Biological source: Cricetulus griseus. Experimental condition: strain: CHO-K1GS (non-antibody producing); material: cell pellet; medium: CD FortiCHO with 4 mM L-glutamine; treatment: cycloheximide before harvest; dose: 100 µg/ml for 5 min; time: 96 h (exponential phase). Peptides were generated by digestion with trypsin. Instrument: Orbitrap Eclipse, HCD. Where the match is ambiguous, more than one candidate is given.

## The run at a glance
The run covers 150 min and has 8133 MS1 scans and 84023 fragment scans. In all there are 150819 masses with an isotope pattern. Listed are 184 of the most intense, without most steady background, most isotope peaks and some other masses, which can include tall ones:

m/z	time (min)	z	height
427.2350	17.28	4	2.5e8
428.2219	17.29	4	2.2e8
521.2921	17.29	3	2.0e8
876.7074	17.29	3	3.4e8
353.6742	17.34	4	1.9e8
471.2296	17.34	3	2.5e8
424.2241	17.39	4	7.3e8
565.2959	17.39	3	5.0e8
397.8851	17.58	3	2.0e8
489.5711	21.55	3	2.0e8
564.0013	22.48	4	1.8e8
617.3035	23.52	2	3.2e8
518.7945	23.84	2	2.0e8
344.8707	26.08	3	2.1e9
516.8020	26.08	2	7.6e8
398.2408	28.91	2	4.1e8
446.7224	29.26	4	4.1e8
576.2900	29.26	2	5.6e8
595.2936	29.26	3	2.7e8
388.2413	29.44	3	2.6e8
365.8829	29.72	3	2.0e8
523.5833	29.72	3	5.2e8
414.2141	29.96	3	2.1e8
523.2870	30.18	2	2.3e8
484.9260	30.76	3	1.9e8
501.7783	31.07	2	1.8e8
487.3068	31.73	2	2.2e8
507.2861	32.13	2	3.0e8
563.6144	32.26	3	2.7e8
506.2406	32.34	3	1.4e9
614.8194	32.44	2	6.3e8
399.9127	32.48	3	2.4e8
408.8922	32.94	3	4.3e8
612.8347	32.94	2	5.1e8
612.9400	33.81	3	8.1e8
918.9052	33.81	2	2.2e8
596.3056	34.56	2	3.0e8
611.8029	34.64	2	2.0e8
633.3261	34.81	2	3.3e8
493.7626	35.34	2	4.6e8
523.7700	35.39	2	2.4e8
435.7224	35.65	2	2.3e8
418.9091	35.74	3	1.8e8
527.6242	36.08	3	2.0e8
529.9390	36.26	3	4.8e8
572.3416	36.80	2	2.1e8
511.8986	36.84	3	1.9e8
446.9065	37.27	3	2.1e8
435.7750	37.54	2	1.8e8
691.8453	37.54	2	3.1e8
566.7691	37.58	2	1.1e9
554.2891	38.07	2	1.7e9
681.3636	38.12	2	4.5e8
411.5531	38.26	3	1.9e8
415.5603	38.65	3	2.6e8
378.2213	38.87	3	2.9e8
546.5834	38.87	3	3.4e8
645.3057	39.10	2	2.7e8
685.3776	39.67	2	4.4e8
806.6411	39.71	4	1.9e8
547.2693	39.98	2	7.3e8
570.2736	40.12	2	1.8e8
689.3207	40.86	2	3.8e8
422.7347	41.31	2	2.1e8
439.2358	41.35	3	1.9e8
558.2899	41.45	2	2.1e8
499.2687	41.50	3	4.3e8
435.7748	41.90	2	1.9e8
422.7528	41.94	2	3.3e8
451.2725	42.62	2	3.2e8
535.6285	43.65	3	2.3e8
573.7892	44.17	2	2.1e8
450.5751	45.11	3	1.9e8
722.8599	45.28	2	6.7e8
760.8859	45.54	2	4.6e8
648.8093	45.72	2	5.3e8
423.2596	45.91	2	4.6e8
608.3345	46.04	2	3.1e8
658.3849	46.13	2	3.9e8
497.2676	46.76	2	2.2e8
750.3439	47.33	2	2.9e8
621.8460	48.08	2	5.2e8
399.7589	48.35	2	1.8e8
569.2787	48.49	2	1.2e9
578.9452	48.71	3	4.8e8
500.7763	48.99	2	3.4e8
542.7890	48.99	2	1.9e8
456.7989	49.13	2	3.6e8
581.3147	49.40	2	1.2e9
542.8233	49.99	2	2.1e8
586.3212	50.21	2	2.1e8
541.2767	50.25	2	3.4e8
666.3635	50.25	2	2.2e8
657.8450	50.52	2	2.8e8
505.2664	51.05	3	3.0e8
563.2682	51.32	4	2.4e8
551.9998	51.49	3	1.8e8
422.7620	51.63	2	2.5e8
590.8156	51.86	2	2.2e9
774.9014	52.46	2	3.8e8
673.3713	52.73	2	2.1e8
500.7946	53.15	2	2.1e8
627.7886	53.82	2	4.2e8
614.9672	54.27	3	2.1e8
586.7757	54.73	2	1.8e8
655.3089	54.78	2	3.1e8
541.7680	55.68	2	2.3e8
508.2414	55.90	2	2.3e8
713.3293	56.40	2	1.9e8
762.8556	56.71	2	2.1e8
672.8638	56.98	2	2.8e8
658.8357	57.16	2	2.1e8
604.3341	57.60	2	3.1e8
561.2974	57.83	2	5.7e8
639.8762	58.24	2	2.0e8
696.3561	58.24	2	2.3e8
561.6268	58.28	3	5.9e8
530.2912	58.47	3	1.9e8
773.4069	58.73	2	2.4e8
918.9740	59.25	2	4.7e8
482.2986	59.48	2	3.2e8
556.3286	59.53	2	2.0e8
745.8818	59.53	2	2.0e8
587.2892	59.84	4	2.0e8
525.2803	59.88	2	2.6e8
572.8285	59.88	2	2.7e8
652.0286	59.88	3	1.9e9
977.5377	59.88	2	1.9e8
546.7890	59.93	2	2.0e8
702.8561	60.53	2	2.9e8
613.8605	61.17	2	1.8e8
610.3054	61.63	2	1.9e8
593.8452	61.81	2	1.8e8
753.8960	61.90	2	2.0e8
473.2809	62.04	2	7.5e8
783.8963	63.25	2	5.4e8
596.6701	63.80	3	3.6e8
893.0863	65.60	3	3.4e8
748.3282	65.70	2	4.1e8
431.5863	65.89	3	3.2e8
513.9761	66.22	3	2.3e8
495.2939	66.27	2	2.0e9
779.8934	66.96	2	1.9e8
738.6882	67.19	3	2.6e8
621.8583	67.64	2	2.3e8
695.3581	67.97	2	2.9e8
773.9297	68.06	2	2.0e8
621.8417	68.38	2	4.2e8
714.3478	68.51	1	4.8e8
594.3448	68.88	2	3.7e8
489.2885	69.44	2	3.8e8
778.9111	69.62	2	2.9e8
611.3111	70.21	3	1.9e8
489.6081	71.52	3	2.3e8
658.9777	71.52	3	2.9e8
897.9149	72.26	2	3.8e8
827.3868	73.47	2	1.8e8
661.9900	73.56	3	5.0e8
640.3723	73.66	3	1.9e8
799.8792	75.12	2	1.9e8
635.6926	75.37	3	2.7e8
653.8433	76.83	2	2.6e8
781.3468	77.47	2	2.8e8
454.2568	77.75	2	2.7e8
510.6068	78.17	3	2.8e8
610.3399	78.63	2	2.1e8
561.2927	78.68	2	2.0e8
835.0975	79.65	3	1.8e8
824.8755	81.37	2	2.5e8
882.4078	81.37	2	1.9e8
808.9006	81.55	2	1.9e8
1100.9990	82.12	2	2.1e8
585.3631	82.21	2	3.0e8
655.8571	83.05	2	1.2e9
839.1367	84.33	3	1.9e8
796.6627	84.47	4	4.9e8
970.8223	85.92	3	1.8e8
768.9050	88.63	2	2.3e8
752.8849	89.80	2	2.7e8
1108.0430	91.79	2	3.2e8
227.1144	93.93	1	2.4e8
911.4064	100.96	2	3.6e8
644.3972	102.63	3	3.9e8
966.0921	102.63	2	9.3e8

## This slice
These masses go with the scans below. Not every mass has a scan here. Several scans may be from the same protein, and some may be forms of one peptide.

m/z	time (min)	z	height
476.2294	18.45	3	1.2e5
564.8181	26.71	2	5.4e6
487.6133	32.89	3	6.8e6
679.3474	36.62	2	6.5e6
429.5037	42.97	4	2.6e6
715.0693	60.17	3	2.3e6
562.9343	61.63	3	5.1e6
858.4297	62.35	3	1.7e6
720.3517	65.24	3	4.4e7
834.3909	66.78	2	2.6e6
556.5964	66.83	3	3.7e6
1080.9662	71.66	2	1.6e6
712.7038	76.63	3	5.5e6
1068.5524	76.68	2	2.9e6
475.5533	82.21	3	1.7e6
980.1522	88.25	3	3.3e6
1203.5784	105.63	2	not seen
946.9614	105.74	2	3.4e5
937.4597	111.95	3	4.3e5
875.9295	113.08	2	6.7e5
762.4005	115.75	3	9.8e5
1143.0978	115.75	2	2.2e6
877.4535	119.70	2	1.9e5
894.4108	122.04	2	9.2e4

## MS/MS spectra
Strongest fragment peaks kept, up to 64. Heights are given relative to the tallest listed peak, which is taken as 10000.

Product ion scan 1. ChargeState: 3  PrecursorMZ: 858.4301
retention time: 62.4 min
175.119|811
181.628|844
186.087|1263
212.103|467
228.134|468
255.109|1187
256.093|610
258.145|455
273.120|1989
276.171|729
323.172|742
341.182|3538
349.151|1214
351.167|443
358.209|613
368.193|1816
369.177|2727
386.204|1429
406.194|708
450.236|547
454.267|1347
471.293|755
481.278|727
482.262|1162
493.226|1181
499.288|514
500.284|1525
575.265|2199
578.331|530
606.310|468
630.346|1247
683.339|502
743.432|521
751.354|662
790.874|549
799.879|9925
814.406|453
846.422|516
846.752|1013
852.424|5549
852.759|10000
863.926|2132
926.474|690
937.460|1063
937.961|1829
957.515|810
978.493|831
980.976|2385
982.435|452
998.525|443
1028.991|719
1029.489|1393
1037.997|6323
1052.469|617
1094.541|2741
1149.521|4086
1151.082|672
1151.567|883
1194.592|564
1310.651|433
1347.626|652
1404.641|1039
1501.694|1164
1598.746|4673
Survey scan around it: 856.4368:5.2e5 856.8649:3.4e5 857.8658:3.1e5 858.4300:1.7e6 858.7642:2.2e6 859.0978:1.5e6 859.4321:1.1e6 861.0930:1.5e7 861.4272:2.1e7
Proposed peptide: QGSLINSFKPPGPTPASC(cam)QLSSGDK [0.99]
From: Nuclear pore complex protein Nup214 (Nup214, A0A9J7JWP6)
Peak labels: {"186.087": "b2", "228.134": "internal IN", "255.109": "b3-H2O", "256.093": "b3-NH3", "258.145": "internal GSL", "273.120": "b3", "276.171": "internal FK", "349.151": "internal NSF", "358.209": "a4", "368.193": "b4-H2O", "369.177": "b4-NH3", "386.204": "b4", "406.194": "y4", "450.236": "internal PPGPT", "471.293": "a5", "481.278": "b5-H2O", "482.262": "b5-NH3", "493.226": "y5", "499.288": "b5", "575.265": "y11^2+", "606.310": "y6", "683.339": "b7-NH3", "751.354": "y15^2+", "790.874": "y16-H2O^2+", "799.879": "y16^2+", "852.424": "prec-H2O^3+", "852.759": "prec-NH3^3+", "863.926": "y17^2+", "937.460": "y18^2+", "937.961": "y18^2+ isotope", "957.515": "b9-H2O", "980.976": "y19^2+", "1028.991": "y20-H2O^2+", "1029.489": "y20-NH3^2+", "1037.997": "y20^2+", "1052.469": "y10", "1094.541": "y21^2+", "1149.521": "y11", "1151.082": "y22^2+", "1194.592": "y23^2+", "1347.626": "y13", "1404.641": "y14", "1501.694": "y15", "1598.746": "y16"}

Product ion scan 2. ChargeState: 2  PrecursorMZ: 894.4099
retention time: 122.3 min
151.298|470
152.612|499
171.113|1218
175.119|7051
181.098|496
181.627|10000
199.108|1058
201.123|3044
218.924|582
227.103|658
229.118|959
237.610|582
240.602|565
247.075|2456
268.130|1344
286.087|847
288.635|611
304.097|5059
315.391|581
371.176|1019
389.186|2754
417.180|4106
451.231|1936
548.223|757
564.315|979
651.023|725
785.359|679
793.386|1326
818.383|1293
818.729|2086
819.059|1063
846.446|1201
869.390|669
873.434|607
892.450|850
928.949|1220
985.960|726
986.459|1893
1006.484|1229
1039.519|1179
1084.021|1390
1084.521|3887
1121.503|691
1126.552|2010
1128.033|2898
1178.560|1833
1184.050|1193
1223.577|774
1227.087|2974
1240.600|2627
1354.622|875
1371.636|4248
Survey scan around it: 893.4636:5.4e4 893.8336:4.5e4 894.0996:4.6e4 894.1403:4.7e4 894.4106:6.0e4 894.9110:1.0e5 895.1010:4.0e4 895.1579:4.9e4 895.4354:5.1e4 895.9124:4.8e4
Proposed peptide: not identified

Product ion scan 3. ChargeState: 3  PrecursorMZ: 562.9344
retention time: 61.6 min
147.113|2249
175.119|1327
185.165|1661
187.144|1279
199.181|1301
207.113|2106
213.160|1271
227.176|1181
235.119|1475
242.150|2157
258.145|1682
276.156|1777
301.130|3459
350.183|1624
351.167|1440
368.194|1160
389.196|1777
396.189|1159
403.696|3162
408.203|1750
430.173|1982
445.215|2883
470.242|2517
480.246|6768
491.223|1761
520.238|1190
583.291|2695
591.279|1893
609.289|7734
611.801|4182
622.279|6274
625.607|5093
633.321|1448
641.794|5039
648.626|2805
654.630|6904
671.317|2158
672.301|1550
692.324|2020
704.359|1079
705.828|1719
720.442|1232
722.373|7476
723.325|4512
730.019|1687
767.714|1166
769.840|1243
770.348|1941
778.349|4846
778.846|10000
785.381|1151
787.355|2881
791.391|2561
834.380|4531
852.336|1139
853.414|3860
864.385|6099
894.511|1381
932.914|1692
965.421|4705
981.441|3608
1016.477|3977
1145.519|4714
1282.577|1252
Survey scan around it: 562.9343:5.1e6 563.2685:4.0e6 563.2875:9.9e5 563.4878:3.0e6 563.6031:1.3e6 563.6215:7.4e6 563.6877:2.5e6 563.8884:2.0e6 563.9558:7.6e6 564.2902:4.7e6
Proposed peptide: IQYHEYMLEGFEK [0.99]
From: Prostaglandin reductase 1 (Ptgr1, A0A8C2LI73)
Peak labels: {"147.113": "y1", "242.150": "b2", "258.145": "y2-H2O", "276.156": "y2", "301.130": "internal YH", "430.173": "internal YHE", "480.246": "y4", "591.279": "y5-H2O", "609.289": "y5", "641.794": "y10^2+", "671.317": "b5", "704.359": "y6-H2O", "722.373": "y6", "723.325": "y11^2+", "778.349": "y12-H2O^2+", "778.846": "y12-NH3^2+", "787.355": "y12^2+", "834.380": "b6", "853.414": "y7", "965.421": "b7", "1016.477": "y8", "1145.519": "y9", "1282.577": "y10"}
Probable co-eluting peptide: NEKDNALLSAIEESR (3+), giving y1 175.119, y4 520.238, y5 633.321, b6 672.301, b7 785.381, y7 791.391

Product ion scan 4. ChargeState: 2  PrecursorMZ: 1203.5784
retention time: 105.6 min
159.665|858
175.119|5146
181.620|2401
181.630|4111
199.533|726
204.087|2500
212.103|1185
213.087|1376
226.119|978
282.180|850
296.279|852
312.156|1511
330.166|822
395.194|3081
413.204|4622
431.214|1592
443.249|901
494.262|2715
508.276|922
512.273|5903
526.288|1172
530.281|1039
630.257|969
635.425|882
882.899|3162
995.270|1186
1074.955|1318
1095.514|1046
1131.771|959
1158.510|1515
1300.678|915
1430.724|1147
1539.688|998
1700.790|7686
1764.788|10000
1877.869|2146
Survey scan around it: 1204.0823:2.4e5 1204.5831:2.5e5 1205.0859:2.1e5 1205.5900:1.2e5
Proposed peptide: no peptide assigned

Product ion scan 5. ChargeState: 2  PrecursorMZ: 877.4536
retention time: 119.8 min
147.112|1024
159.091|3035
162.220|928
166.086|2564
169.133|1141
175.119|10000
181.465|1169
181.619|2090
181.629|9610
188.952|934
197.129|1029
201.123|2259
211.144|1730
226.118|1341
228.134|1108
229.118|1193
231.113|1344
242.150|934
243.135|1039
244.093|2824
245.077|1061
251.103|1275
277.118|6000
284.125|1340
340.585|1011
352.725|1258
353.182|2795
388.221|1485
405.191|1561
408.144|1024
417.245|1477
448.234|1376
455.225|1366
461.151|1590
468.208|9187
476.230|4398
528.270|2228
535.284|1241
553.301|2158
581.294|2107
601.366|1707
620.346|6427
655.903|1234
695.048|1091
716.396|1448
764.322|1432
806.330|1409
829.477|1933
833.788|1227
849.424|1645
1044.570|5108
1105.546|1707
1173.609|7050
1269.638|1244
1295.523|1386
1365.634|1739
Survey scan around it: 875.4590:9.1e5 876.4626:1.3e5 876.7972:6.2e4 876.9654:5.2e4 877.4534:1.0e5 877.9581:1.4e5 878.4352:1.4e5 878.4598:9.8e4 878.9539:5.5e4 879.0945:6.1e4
Proposed peptide: (pyro)-QLQDIESQLDALELR [0.99]
From: MICAL-like protein 2 isoform X6 (Micall2, A0A9J7G017)
Peak labels: {"175.119": "y1", "197.129": "a2", "353.182": "b3", "417.245": "y3", "468.208": "b4", "553.301": "a5", "581.294": "b5", "601.366": "y5", "716.396": "y6", "829.477": "y7", "1044.570": "y9", "1173.609": "y10"}

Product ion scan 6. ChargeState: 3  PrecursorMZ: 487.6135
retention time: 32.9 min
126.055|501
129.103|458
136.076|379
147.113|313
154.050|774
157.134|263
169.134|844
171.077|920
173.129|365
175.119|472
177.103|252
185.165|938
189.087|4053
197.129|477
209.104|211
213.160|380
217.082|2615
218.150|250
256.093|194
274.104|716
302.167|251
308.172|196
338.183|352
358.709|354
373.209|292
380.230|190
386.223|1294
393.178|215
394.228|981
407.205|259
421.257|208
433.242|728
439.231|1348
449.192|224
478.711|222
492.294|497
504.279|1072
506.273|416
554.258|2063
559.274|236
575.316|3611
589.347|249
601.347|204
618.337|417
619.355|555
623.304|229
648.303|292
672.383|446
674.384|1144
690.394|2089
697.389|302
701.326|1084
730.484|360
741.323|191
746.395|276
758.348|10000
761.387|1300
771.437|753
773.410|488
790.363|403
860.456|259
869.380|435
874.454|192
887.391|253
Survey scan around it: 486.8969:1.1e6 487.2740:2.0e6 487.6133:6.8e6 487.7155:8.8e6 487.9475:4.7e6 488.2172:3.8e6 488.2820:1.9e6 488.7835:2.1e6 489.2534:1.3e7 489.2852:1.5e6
Proposed peptide: TPHAVLAPVAASQAK [0.99]
From: Nuclear pore complex protein Nup214 (Nup214, A0A9J7JWP6)
Peak labels: {"129.103": "y1-H2O", "147.113": "y1", "218.150": "y2", "308.172": "a3", "386.223": "y8^2+", "394.228": "b8^2+", "407.205": "b4", "421.257": "internal HAVL", "433.242": "y4", "504.279": "y5", "506.273": "b5", "575.316": "y6", "589.347": "internal PHAVLA", "601.347": "b6-H2O", "619.355": "b6", "672.383": "b7-H2O", "674.384": "y7", "690.394": "b7", "771.437": "y8"}
Probable co-eluting peptide: SEGFDTYR (2+), giving y1 175.119, b2 217.082, b3 274.104, y2 338.183, y3 439.231, y4 554.258, y5 701.326, y6 758.348, y7 887.391

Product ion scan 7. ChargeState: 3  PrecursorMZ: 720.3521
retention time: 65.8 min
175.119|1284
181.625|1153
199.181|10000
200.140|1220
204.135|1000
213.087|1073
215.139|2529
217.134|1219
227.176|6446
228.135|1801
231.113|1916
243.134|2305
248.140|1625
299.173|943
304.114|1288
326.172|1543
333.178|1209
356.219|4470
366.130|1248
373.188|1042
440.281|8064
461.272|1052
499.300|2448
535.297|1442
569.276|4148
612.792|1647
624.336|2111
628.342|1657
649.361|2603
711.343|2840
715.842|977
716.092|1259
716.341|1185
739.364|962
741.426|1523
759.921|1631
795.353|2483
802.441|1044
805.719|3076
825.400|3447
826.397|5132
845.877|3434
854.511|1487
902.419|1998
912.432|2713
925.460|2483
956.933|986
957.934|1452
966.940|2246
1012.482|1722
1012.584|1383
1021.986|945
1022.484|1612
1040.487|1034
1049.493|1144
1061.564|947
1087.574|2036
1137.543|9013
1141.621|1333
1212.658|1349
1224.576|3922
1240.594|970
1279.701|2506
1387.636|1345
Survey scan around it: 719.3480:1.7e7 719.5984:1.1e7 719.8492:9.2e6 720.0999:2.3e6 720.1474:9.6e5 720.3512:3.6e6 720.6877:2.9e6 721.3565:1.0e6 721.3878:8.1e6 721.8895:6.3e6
Proposed peptide: LLELTSDYSPDVSDYKEGK [0.99]
From: Coilin (A0A8C2LWL6)
Peak labels: {"199.181": "a2", "204.135": "y2", "213.087": "internal PD", "215.139": "internal LT", "227.176": "b2", "243.134": "internal LE", "304.114": "internal TSD", "333.178": "y3", "356.219": "b3", "366.130": "internal SDY", "461.272": "y4", "569.276": "y10^2+", "612.792": "y11^2+", "624.336": "y5", "739.364": "y6", "795.353": "y14^2+", "826.397": "y7", "845.877": "y15^2+", "902.419": "y16^2+", "925.460": "y8", "957.934": "y17-H2O^2+", "966.940": "y17^2+", "1040.487": "y9", "1137.543": "y10", "1224.576": "y11", "1387.636": "y12"}

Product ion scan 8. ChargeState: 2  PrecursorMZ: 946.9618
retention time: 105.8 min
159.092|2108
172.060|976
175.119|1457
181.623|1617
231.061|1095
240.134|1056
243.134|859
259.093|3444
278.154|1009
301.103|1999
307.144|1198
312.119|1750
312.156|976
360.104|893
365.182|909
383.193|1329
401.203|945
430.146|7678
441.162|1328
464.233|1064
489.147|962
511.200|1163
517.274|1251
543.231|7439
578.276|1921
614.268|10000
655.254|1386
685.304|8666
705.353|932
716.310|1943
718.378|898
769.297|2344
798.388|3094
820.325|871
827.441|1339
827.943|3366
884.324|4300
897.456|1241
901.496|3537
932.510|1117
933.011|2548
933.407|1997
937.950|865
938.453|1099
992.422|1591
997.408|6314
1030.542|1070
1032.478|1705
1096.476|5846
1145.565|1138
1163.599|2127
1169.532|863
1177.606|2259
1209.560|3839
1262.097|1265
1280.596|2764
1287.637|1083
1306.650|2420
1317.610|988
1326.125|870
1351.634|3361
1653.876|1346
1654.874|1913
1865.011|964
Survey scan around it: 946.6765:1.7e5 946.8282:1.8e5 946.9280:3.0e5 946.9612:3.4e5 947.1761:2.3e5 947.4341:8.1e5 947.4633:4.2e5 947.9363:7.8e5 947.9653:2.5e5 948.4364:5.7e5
Proposed peptide: no reliable match

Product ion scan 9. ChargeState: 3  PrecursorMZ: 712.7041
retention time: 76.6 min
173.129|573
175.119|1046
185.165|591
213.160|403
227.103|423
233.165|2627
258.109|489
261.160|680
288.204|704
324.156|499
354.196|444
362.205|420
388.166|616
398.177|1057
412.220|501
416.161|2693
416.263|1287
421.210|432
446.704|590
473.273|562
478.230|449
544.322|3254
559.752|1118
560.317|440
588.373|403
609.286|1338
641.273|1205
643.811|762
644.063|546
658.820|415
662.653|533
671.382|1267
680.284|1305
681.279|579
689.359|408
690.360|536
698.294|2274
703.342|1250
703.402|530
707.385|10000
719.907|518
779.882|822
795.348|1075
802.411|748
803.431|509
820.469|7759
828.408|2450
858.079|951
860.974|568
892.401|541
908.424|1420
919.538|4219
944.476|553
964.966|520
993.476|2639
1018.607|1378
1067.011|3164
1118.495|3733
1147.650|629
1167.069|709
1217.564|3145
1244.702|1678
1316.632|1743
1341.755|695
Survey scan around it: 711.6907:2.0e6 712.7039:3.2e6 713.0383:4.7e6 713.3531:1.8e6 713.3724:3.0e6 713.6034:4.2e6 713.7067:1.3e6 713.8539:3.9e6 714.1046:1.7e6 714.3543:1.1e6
Proposed peptide: TGPC(cam)PQGPPPEVVIYQQLR [0.99]
From: Prostaglandin reductase 1 (Ptgr1, A0A8C2LI73)
Peak labels: {"175.119": "y1", "185.165": "internal VI-CO", "213.160": "internal VI", "227.103": "internal PE", "288.204": "y2", "324.156": "internal PPE", "354.196": "y5^2+", "388.166": "a4", "416.161": "b4", "416.263": "y3", "421.210": "internal PPPE", "544.322": "y4", "641.273": "b6", "671.382": "y11^2+", "680.284": "b7-H2O", "690.360": "y5-NH3", "698.294": "b7", "707.385": "y5", "719.907": "y12^2+", "795.348": "b8", "820.469": "y6", "860.974": "y15^2+", "892.401": "b9", "919.538": "y7", "1018.607": "y8", "1118.495": "b11", "1147.650": "y9", "1217.564": "b12", "1244.702": "y10", "1316.632": "b13", "1341.755": "y11"}

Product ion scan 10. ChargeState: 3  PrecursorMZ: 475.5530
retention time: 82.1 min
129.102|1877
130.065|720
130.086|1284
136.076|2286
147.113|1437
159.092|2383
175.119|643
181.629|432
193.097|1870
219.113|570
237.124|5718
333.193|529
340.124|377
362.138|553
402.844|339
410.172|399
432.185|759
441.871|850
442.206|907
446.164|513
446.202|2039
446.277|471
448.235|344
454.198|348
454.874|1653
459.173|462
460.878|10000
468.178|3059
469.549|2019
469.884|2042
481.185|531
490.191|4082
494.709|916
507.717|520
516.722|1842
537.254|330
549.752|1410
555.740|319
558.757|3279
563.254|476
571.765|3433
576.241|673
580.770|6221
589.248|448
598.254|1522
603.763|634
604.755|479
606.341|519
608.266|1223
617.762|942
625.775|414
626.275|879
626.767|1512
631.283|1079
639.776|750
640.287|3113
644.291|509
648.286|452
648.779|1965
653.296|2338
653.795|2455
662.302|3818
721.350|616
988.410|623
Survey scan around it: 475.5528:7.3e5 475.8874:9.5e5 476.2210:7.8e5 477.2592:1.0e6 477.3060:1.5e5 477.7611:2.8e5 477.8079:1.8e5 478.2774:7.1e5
Proposed peptide: unidentified

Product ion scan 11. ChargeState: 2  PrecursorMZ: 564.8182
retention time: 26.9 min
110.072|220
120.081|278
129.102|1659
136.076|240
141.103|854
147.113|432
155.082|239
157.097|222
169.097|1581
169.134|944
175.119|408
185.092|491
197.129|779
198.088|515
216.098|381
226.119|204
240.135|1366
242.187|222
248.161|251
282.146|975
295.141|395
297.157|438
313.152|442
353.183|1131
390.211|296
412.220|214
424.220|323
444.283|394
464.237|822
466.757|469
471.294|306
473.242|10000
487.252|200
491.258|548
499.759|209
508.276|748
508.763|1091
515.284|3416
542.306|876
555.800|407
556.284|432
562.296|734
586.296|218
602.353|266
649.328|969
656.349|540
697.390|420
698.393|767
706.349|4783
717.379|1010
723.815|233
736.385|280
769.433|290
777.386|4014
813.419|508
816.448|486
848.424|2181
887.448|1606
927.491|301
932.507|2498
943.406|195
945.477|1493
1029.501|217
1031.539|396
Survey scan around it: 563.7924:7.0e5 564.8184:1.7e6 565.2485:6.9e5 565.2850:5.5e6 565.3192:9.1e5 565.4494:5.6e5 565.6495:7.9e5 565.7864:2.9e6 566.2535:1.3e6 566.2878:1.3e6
Proposed peptide: VPPVVNTSTSK [0.55]
From: MICAL-like protein 2 isoform X6 (Micall2, A0A9J7G017), if the peptide is right
Peak labels: {"129.102": "y1-H2O", "147.113": "y1", "169.134": "a2", "197.129": "b2", "466.757": "y9^2+", "515.284": "y10^2+", "736.385": "y7", "932.507": "y9"}

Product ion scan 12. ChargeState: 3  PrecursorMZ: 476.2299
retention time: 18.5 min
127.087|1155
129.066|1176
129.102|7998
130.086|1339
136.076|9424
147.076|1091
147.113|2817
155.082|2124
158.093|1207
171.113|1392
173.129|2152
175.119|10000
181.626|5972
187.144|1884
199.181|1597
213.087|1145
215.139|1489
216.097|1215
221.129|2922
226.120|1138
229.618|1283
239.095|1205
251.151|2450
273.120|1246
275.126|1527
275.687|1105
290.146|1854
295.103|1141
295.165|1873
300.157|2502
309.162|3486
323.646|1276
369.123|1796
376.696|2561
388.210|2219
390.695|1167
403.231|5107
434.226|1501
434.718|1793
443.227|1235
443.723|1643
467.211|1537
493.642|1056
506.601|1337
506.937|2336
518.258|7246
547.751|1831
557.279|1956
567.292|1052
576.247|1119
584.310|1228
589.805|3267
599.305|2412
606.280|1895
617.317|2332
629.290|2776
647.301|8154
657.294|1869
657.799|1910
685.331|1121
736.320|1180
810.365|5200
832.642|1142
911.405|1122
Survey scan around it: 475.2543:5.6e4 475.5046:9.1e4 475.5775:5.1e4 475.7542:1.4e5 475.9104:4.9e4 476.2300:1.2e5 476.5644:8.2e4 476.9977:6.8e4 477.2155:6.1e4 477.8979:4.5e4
Proposed peptide: IHHQTYEDIDR [0.99]
From: 28S ribosomal protein S22, mitochondrial (Mrps22, G3GSW2)
Peak labels: {"136.076": "Imm-Y", "158.093": "y1-NH3", "175.119": "y1", "251.151": "b2", "273.120": "y2-NH3", "275.126": "internal HH", "290.146": "y2", "300.157": "b5-H2O^2+", "309.162": "b5^2+", "388.210": "b3", "390.695": "b6^2+", "403.231": "y3", "518.258": "y4", "599.305": "b5-H2O", "617.317": "b5", "629.290": "y5-H2O", "647.301": "y5", "657.294": "y10^2+", "657.799": "y10^2+ isotope", "810.365": "y6", "911.405": "y7"}

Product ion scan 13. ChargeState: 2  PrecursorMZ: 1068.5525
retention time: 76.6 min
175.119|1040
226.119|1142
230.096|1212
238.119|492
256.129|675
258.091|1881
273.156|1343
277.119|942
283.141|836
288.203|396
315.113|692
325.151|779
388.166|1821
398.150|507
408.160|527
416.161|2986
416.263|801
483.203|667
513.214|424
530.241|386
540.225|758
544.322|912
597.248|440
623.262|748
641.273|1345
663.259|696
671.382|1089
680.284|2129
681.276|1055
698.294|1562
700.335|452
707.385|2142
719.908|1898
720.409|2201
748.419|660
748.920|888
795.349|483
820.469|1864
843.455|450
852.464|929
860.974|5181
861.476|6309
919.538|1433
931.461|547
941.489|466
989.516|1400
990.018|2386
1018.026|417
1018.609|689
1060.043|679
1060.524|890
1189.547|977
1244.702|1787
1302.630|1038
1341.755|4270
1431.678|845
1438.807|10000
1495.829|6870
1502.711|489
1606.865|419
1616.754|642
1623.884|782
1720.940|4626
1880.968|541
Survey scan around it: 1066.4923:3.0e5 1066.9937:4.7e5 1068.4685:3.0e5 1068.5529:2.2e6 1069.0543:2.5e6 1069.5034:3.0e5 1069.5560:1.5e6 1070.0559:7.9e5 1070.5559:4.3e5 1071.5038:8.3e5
The same neutral mass as scan 9, at another charge and at about the same time. Shared peaks include scan 9's y6, y7, y8, y10, y11, y11^2+, y12^2+ and y15^2+.
Proposed peptide: TGPC(cam)PQGPPPEVVIYQQLR [0.99]
From: Prostaglandin reductase 1 (Ptgr1, A0A8C2LI73)
Peak labels: {"175.119": "y1", "226.119": "internal PQ", "230.096": "internal PC(cam)-CO", "238.119": "b3-H2O", "256.129": "b3", "258.091": "internal PC(cam)", "283.141": "internal PQG", "288.203": "y2", "315.113": "internal GPC(cam)", "388.166": "a4", "398.150": "b4-H2O", "416.161": "b4", "416.263": "y3", "483.203": "internal PC(cam)PQ", "513.214": "b5", "540.225": "internal PC(cam)PQG", "544.322": "y4", "623.262": "b6-H2O", "641.273": "b6", "671.382": "y11^2+", "680.284": "b7-H2O", "698.294": "b7", "707.385": "y5", "719.908": "y12^2+", "720.409": "y12^2+ isotope", "748.419": "y13^2+", "748.920": "y13^2+ isotope", "795.349": "b8", "820.469": "y6", "852.464": "y15-NH3^2+", "860.974": "y15^2+", "861.476": "y15^2+ isotope", "919.538": "y7", "989.516": "y17^2+", "990.018": "y17^2+ isotope", "1018.026": "y18^2+", "1018.609": "y8", "1060.043": "prec-NH3^2+", "1244.702": "y10", "1341.755": "y11", "1438.807": "y12", "1495.829": "y13", "1606.865": "y14-NH3", "1623.884": "y14", "1720.940": "y15", "1880.968": "y16"}

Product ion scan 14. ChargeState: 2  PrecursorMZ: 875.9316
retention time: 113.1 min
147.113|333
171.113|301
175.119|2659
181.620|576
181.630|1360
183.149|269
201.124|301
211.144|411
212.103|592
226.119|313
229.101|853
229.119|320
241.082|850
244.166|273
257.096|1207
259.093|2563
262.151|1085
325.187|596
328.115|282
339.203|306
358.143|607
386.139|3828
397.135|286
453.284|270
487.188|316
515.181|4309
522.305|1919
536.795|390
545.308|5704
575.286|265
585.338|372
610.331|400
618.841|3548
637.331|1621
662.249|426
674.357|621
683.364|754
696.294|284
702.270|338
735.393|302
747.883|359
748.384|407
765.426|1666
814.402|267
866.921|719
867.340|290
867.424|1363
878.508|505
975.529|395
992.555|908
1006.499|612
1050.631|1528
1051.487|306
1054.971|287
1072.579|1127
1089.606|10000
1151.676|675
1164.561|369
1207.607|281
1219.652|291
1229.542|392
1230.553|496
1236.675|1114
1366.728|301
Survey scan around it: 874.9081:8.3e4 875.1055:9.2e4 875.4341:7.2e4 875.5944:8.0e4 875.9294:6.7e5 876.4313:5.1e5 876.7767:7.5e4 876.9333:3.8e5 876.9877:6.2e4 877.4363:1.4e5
Proposed peptide: C(pyrocam)LEEFPNLKDFISR [0.75]
From: glutathione transferase (H671_1g2858, A0A061IPJ5), if the peptide is right
Peak labels: {"175.119": "y1", "201.124": "internal IS", "212.103": "internal PN", "229.101": "a2", "241.082": "internal EE-H2O", "257.096": "b2", "259.093": "internal EE", "262.151": "y2", "325.187": "internal PNL", "358.143": "a3", "386.139": "b3", "453.284": "internal PNLK", "487.188": "a4", "515.181": "b4", "522.305": "y4", "536.795": "y9-NH3^2+", "545.308": "y9^2+", "610.331": "y10-NH3^2+", "618.841": "y10^2+", "637.331": "y5", "662.249": "b5", "674.357": "y11-H2O^2+", "683.364": "y11^2+", "747.883": "y12^2+", "748.384": "y12^2+ isotope", "765.426": "y6", "866.921": "prec-H2O^2+", "867.424": "prec-H2O^2+ isotope", "878.508": "y7", "975.529": "y8-NH3", "992.555": "y8", "1072.579": "y9-NH3", "1089.606": "y9", "1219.652": "y10-NH3", "1229.542": "b10", "1230.553": "b10 isotope", "1236.675": "y10"}

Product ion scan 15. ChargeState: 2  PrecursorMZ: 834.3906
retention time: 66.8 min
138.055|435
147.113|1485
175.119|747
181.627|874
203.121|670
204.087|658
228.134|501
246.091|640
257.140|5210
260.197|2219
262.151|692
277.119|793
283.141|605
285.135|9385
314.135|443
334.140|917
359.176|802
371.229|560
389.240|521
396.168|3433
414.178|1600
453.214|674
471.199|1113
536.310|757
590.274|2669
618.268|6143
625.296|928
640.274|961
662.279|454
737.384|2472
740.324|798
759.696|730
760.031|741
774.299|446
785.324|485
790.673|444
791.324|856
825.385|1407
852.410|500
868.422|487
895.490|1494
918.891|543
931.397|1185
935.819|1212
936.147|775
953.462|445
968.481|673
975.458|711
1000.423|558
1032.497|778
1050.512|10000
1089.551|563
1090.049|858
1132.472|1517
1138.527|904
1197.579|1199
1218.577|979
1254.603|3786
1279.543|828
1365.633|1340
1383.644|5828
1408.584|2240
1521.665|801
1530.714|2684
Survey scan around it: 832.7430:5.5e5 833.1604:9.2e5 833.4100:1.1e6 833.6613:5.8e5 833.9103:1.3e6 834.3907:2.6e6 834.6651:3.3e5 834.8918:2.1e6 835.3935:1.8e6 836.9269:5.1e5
Proposed peptide: HFEGFPTDSNFELK [0.99]
From: Prostaglandin reductase 1 (Ptgr1, A0A8C2LI73)
Peak labels: {"147.113": "y1", "257.140": "a2", "260.197": "y2", "277.119": "internal FE", "285.135": "b2", "314.135": "internal PTD", "334.140": "internal FEG", "371.229": "y3-H2O", "389.240": "y3", "396.168": "b3-H2O", "414.178": "b3", "471.199": "b4", "536.310": "y4", "590.274": "a5", "618.268": "b5", "640.274": "b11^2+", "662.279": "internal PTDSNF", "737.384": "y6", "825.385": "prec-H2O^2+", "852.410": "y7", "931.397": "b8", "953.462": "y8", "1000.423": "b9-H2O", "1032.497": "y9-H2O", "1050.512": "y9", "1132.472": "b10", "1197.579": "y10", "1254.603": "y11", "1279.543": "b11", "1365.633": "y12-H2O", "1383.644": "y12", "1408.584": "b12", "1521.665": "b13", "1530.714": "y13"}

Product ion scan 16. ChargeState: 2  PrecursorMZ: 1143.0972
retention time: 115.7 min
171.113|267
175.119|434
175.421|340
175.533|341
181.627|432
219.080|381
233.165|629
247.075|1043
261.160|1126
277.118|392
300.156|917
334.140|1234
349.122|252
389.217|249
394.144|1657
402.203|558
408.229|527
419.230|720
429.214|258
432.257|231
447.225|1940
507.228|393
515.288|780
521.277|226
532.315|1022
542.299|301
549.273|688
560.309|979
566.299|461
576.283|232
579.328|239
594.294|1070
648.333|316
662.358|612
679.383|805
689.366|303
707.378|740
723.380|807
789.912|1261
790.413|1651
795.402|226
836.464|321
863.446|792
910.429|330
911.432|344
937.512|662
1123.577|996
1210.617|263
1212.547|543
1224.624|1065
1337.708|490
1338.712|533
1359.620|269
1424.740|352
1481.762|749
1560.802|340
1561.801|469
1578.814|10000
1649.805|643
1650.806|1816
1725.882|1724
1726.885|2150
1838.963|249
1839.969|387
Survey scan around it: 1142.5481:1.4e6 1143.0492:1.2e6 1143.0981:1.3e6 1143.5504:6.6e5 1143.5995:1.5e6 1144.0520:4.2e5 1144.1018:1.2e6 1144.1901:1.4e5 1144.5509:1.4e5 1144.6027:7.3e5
Proposed peptide: LGEFLFPGSLTGETLGSFSGLR [0.99]
From: Nuclear pore complex protein Nup214 (Nup214, A0A9J7JWP6)
Peak labels: {"171.113": "b2", "175.119": "y1", "233.165": "internal FL-CO", "261.160": "internal FL", "277.118": "internal EF", "300.156": "b3", "334.140": "internal GEF", "408.229": "internal FLF", "419.230": "a4", "429.214": "b4-H2O", "432.257": "y4", "447.225": "b4", "532.315": "a5", "542.299": "b5-H2O", "560.309": "b5", "579.328": "y5", "679.383": "a6", "689.366": "b6-H2O", "707.378": "b6", "723.380": "y7", "789.912": "y16^2+", "790.413": "y16^2+ isotope", "836.464": "y8", "863.446": "y17^2+", "937.512": "y9", "1123.577": "y11", "1224.624": "y12", "1337.708": "y13", "1338.712": "y13 isotope", "1424.740": "y14", "1481.762": "y15", "1560.802": "y16-H2O", "1561.801": "y16-NH3", "1578.814": "y16", "1725.882": "y17", "1726.885": "y17 isotope", "1838.963": "y18", "1839.969": "y18 isotope"}
Probable co-eluting peptide: DMFLQPDLDSLVDFSTANQK (2+), giving b2 247.075, y3 389.217, b3 394.144, b4 507.228, y6 648.333, y7 795.402, y8 910.429, y15 1649.805

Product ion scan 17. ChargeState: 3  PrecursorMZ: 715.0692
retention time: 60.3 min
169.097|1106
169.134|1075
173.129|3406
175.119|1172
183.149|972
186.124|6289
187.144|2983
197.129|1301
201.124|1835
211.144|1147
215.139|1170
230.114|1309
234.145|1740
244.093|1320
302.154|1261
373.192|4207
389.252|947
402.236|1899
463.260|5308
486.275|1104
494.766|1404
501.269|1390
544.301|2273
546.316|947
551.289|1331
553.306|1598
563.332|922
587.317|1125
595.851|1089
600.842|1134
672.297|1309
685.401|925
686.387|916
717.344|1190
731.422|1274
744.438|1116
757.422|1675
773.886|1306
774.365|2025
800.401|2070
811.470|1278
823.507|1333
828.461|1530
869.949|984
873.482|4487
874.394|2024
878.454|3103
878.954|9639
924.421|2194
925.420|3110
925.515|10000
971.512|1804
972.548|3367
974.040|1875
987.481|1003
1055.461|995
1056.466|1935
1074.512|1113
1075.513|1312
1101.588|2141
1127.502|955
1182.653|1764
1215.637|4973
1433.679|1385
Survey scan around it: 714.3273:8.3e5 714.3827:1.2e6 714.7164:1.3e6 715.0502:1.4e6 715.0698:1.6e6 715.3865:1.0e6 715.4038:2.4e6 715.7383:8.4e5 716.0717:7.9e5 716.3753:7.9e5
Proposed peptide: VPTVVNTHIGSIPAAVNAPASK [0.90]
From: MICAL-like protein 2 isoform X6 (Micall2, A0A9J7G017)
Peak labels: {"169.134": "a2", "197.129": "b2", "234.145": "y2", "402.236": "y4", "463.260": "y10^2+", "544.301": "b11-H2O^2+", "553.306": "b11^2+", "587.317": "y6", "600.842": "b12-H2O^2+", "686.387": "y7", "757.422": "y8", "828.461": "y9", "925.515": "y10", "974.040": "y20^2+", "1182.653": "y13"}

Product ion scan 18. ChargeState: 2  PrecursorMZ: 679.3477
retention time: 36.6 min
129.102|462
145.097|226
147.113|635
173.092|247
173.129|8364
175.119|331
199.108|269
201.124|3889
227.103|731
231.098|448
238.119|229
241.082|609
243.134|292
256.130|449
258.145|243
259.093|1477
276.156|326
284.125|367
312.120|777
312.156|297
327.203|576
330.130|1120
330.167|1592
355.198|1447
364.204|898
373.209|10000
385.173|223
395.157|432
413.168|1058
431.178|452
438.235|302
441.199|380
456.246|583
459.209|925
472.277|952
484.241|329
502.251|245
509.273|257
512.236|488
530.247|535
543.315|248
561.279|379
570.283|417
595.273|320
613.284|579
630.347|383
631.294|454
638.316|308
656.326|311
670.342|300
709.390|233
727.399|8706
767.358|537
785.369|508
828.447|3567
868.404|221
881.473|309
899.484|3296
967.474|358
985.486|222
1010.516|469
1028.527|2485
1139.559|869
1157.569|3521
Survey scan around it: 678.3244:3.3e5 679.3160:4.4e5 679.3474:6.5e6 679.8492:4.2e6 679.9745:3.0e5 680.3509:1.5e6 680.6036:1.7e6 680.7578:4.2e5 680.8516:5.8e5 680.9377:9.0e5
Proposed peptide: SIEEATPSAVPEK [0.99]
From: Nuclear pore complex protein Nup214 (Nup214, A0A9J7JWP6)
Peak labels: {"129.102": "y1-H2O", "145.097": "internal AT-CO", "147.113": "y1", "173.092": "internal AT", "173.129": "a2", "199.108": "internal TP", "201.124": "b2", "227.103": "internal PE", "231.098": "internal EE-CO", "238.119": "internal PSA-H2O", "241.082": "internal EE-H2O", "243.134": "internal IE", "256.130": "internal PSA", "258.145": "y2-H2O", "259.093": "internal EE", "276.156": "y2", "312.120": "internal EEA-H2O", "312.156": "b3-H2O", "330.130": "internal EEA", "330.167": "b3", "355.198": "y3-H2O", "364.204": "y7^2+", "373.209": "y3", "431.178": "internal EEAT", "441.199": "b4-H2O", "459.209": "b4", "472.277": "y4", "502.251": "a5", "512.236": "b5-H2O", "530.247": "b5", "543.315": "y5", "570.283": "y11-H2O^2+", "613.284": "b6-H2O", "630.347": "y6", "631.294": "b6", "670.342": "prec-H2O^2+", "709.390": "y7-H2O", "727.399": "y7", "828.447": "y8", "868.404": "b9-H2O", "881.473": "y9-H2O", "899.484": "y9", "967.474": "b10-H2O", "985.486": "b10", "1010.516": "y10-H2O", "1028.527": "y10", "1139.559": "y11-H2O", "1157.569": "y11"}

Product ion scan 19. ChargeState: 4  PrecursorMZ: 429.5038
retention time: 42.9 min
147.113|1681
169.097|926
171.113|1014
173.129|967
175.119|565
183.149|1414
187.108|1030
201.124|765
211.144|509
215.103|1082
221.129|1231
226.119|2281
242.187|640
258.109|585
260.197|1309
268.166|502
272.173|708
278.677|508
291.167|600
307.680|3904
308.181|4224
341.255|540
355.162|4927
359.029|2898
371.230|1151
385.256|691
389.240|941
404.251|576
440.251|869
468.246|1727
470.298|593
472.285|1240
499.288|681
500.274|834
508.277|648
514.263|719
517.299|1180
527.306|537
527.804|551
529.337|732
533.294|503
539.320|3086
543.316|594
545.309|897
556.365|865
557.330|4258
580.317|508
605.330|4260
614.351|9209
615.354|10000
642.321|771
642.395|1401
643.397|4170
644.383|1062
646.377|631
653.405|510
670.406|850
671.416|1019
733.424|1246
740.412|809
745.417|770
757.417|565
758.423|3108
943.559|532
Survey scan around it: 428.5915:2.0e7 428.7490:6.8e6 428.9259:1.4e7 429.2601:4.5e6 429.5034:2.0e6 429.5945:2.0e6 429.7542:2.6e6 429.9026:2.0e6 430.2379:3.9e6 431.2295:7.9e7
Proposed peptide: TFKPAVQPLKPPTYK [0.90]
From: 28S ribosomal protein S22, mitochondrial (Mrps22, G3GSW2)
Peak labels: {"147.113": "y1", "221.129": "a2", "472.285": "y8^2+", "508.277": "y4", "527.804": "y9-NH3^2+", "545.309": "b5", "605.330": "y5", "644.383": "b6", "733.424": "y6", "943.559": "y8"}
Probable co-eluting peptide: KLVESLPQEIK (3+), giving b2 242.187, y2 260.197, b3 341.255, y3 389.240, b4 470.298, y4 517.299, b5 557.330, y5 614.351

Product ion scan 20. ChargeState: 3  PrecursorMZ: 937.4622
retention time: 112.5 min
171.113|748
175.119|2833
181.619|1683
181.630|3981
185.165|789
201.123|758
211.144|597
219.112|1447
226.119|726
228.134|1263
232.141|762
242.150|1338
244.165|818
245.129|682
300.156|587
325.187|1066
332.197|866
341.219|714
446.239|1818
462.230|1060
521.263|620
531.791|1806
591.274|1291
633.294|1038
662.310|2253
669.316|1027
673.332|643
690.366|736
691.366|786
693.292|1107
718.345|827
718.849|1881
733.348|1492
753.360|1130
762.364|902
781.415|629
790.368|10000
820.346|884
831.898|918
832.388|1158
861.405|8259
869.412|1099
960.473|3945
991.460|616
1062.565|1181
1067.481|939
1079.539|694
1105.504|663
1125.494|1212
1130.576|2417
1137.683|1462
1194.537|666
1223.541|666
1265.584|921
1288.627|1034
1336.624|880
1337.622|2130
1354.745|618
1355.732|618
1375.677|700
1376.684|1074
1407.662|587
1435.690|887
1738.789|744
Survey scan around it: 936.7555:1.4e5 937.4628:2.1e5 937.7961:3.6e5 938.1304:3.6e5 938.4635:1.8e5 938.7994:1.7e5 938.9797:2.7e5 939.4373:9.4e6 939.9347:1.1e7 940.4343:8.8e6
Proposed peptide: AFLNPFPDYEAAVSSAGLVAGAAEETGR [0.99]
From: LanC-like protein 2 (Lancl2, A0A8C2N5P5)
Peak labels: {"171.113": "internal AV", "175.119": "y1", "219.112": "b2", "228.134": "internal LN", "232.141": "y2", "242.150": "internal AAV", "245.129": "internal PF", "325.187": "internal LNP", "332.197": "b3", "341.219": "internal AGLV", "446.239": "b4", "462.230": "y4", "591.274": "y5", "662.310": "y6", "673.332": "b6-NH3", "690.366": "b6", "733.348": "y7", "790.368": "y8", "861.405": "y9", "960.473": "y10", "1130.576": "y12", "1194.537": "b10", "1265.584": "b11", "1336.624": "b12", "1375.677": "y15", "1376.684": "y15 isotope", "1435.690": "b13"}

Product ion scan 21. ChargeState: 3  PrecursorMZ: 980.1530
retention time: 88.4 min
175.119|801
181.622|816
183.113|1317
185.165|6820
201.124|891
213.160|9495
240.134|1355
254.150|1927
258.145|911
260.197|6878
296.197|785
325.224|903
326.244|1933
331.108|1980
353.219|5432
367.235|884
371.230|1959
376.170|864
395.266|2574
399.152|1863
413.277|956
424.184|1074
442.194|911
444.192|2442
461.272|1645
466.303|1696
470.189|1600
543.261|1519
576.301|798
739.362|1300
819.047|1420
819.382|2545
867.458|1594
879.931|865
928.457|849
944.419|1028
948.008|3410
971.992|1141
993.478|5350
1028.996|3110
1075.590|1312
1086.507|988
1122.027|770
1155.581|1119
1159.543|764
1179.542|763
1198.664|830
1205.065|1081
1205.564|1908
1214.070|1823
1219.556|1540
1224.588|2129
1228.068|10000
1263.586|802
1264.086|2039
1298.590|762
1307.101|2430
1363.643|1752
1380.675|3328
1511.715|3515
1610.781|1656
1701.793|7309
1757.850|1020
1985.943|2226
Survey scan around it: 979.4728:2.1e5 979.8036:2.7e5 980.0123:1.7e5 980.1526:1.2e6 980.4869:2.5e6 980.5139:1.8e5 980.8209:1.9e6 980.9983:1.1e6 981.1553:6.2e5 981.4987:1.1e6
Proposed peptide: no reliable match

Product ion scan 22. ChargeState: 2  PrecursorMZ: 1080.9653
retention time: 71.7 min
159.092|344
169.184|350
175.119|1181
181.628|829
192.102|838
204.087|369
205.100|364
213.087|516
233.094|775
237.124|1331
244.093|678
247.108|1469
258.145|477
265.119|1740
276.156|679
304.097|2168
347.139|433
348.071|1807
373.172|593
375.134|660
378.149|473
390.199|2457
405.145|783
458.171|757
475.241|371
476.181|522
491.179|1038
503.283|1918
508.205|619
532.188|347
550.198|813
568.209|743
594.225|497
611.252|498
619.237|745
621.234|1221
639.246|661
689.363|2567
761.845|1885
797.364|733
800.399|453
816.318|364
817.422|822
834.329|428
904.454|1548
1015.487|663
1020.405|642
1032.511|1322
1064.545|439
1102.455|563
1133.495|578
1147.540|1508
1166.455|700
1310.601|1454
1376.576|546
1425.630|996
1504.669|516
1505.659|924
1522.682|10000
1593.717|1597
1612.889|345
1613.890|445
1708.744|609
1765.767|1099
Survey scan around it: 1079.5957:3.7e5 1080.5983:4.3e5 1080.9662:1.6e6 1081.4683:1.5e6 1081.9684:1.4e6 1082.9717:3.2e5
Proposed peptide: YTMGDAPDYDQSQWLNEK [0.99]
From: glutathione transferase (H671_1g2858, A0A061IPJ5)
Peak labels: {"159.092": "Imm-W", "205.100": "internal TM-CO", "213.087": "internal PD", "233.094": "internal TM", "237.124": "a2", "244.093": "internal DQ", "247.108": "b2-H2O", "258.145": "y2-H2O", "265.119": "b2", "276.156": "y2", "304.097": "internal MGD", "373.172": "y3-NH3", "375.134": "internal MGDA", "378.149": "b3-H2O", "390.199": "y3", "405.145": "internal TMGD", "491.179": "internal PDYD", "503.283": "y4", "550.198": "b5-H2O", "568.209": "b5", "611.252": "a6", "619.237": "internal PDYDQ", "621.234": "b6-H2O", "639.246": "b6", "689.363": "y5", "761.845": "y12^2+", "797.364": "y13^2+", "800.399": "y6-NH3", "817.422": "y6", "904.454": "y7", "1015.487": "y8-NH3", "1032.511": "y8", "1147.540": "y9", "1310.601": "y10", "1425.630": "y11", "1504.669": "y12-H2O", "1505.659": "y12-NH3", "1522.682": "y12", "1593.717": "y13", "1708.744": "y14", "1765.767": "y15"}

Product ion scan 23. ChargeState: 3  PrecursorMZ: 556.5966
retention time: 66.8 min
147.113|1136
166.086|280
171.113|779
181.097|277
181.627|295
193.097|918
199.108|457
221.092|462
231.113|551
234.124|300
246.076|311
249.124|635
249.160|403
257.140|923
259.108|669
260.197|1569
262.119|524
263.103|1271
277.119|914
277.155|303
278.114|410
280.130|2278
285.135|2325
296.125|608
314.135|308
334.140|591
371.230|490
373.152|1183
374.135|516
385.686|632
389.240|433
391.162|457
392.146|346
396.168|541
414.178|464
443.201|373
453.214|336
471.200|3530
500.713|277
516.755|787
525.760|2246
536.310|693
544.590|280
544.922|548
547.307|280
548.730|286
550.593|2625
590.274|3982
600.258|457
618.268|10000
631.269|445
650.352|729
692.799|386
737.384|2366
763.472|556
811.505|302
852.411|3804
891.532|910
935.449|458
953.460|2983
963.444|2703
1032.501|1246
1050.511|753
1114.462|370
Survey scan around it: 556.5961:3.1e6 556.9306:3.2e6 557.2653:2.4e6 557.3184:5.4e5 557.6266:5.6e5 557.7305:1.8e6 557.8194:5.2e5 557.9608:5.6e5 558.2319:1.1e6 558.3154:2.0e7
Same neutral mass as scan 15, at another charge and at about the same time. The peaks in common include that scan's y1, y2, y3, y4, y6, y7, y8 and y9.
Proposed peptide: HFEGFPTDSNFELK [0.99]
From: Prostaglandin reductase 1 (Ptgr1, A0A8C2LI73)
Peak labels: {"147.113": "y1", "171.113": "internal PT-CO", "181.097": "internal PT-H2O", "199.108": "internal PT", "234.124": "internal NF-CO", "249.124": "internal FE-CO", "257.140": "a2", "259.108": "internal FE-H2O", "260.197": "y2", "262.119": "internal NF", "277.119": "internal FE", "285.135": "b2", "296.125": "internal PTD-H2O", "314.135": "internal PTD", "334.140": "internal FEG", "371.230": "y3-H2O", "373.152": "internal NFE-H2O", "389.240": "y3", "391.162": "internal NFE", "396.168": "b3-H2O", "414.178": "b3", "471.200": "b4", "500.713": "b9-H2O^2+", "516.755": "y9-H2O^2+", "525.760": "y9^2+", "536.310": "y4", "550.593": "prec-H2O^3+", "590.274": "a5", "600.258": "b5-H2O", "618.268": "b5", "631.269": "b11-H2O^2+", "650.352": "y5", "737.384": "y6", "852.411": "y7", "935.449": "y8-H2O", "953.460": "y8", "1032.501": "y9-H2O", "1050.511": "y9", "1114.462": "b10-H2O"}

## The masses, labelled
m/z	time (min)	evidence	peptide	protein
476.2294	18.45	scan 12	IHHQTYEDIDR	Mrps22
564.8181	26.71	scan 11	VPPVVNTSTSK (uncertain)	Micall2, if the peptide is right
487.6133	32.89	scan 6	TPHAVLAPVAASQAK	Nup214
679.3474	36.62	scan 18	SIEEATPSAVPEK	Nup214
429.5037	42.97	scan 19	TFKPAVQPLKPPTYK	Mrps22
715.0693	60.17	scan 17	VPTVVNTHIGSIPAAVNAPASK	Micall2
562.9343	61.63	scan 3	IQYHEYMLEGFEK	Ptgr1
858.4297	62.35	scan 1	QGSLINSFKPPGPTPASC(cam)QLSSGDK	Nup214
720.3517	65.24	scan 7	LLELTSDYSPDVSDYKEGK	Coilin (A0A8C2LWL6)
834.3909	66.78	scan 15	HFEGFPTDSNFELK	Ptgr1
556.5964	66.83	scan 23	HFEGFPTDSNFELK	Ptgr1
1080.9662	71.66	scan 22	YTMGDAPDYDQSQWLNEK	glutathione transferase (A0A061IPJ5)
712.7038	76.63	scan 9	TGPC(cam)PQGPPPEVVIYQQLR	Ptgr1
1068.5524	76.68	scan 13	TGPC(cam)PQGPPPEVVIYQQLR	Ptgr1
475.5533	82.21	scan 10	no label	-
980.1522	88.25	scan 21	no label	-
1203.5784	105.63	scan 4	no label	-
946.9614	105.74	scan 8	no label	-
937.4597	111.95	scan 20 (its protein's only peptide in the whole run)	AFLNPFPDYEAAVSSAGLVAGAAEETGR	Lancl2 (rests on one peptide)
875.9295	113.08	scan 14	C(pyrocam)LEEFPNLKDFISR (uncertain)	glutathione transferase (A0A061IPJ5), if the peptide is right
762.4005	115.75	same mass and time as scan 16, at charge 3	LGEFLFPGSLTGETLGSFSGLR	Nup214
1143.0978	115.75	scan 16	LGEFLFPGSLTGETLGSFSGLR	Nup214
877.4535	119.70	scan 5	(pyro)-QLQDIESQLDALELR	Micall2
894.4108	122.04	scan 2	no label	-

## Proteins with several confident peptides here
- Scans 1, 6, 16 and 18: 4 peptides of Nuclear pore complex protein Nup214 (Nup214, A0A9J7JWP6). These scans cover residues 1144-1183, 1318-1339 and 1494-1506 of its 2079 residues.
- Scans 3, 9, 13, 15 and 23: 3 peptides of Prostaglandin reductase 1 (Ptgr1, A0A8C2LI73). These scans cover residues 12-25, 248-266 and 296-308 of its 329 residues.
- Scans 5 and 17: 2 peptides of MICAL-like protein 2 isoform X6 (Micall2, A0A9J7G017). These scans cover residues 522-543 and 831-845 of its 991 residues. Scan 11 may belong here too.
- Scans 12 and 19: 2 peptides of 28S ribosomal protein S22, mitochondrial (Mrps22, G3GSW2). These scans cover residues 89-103 and 244-254 of its 359 residues.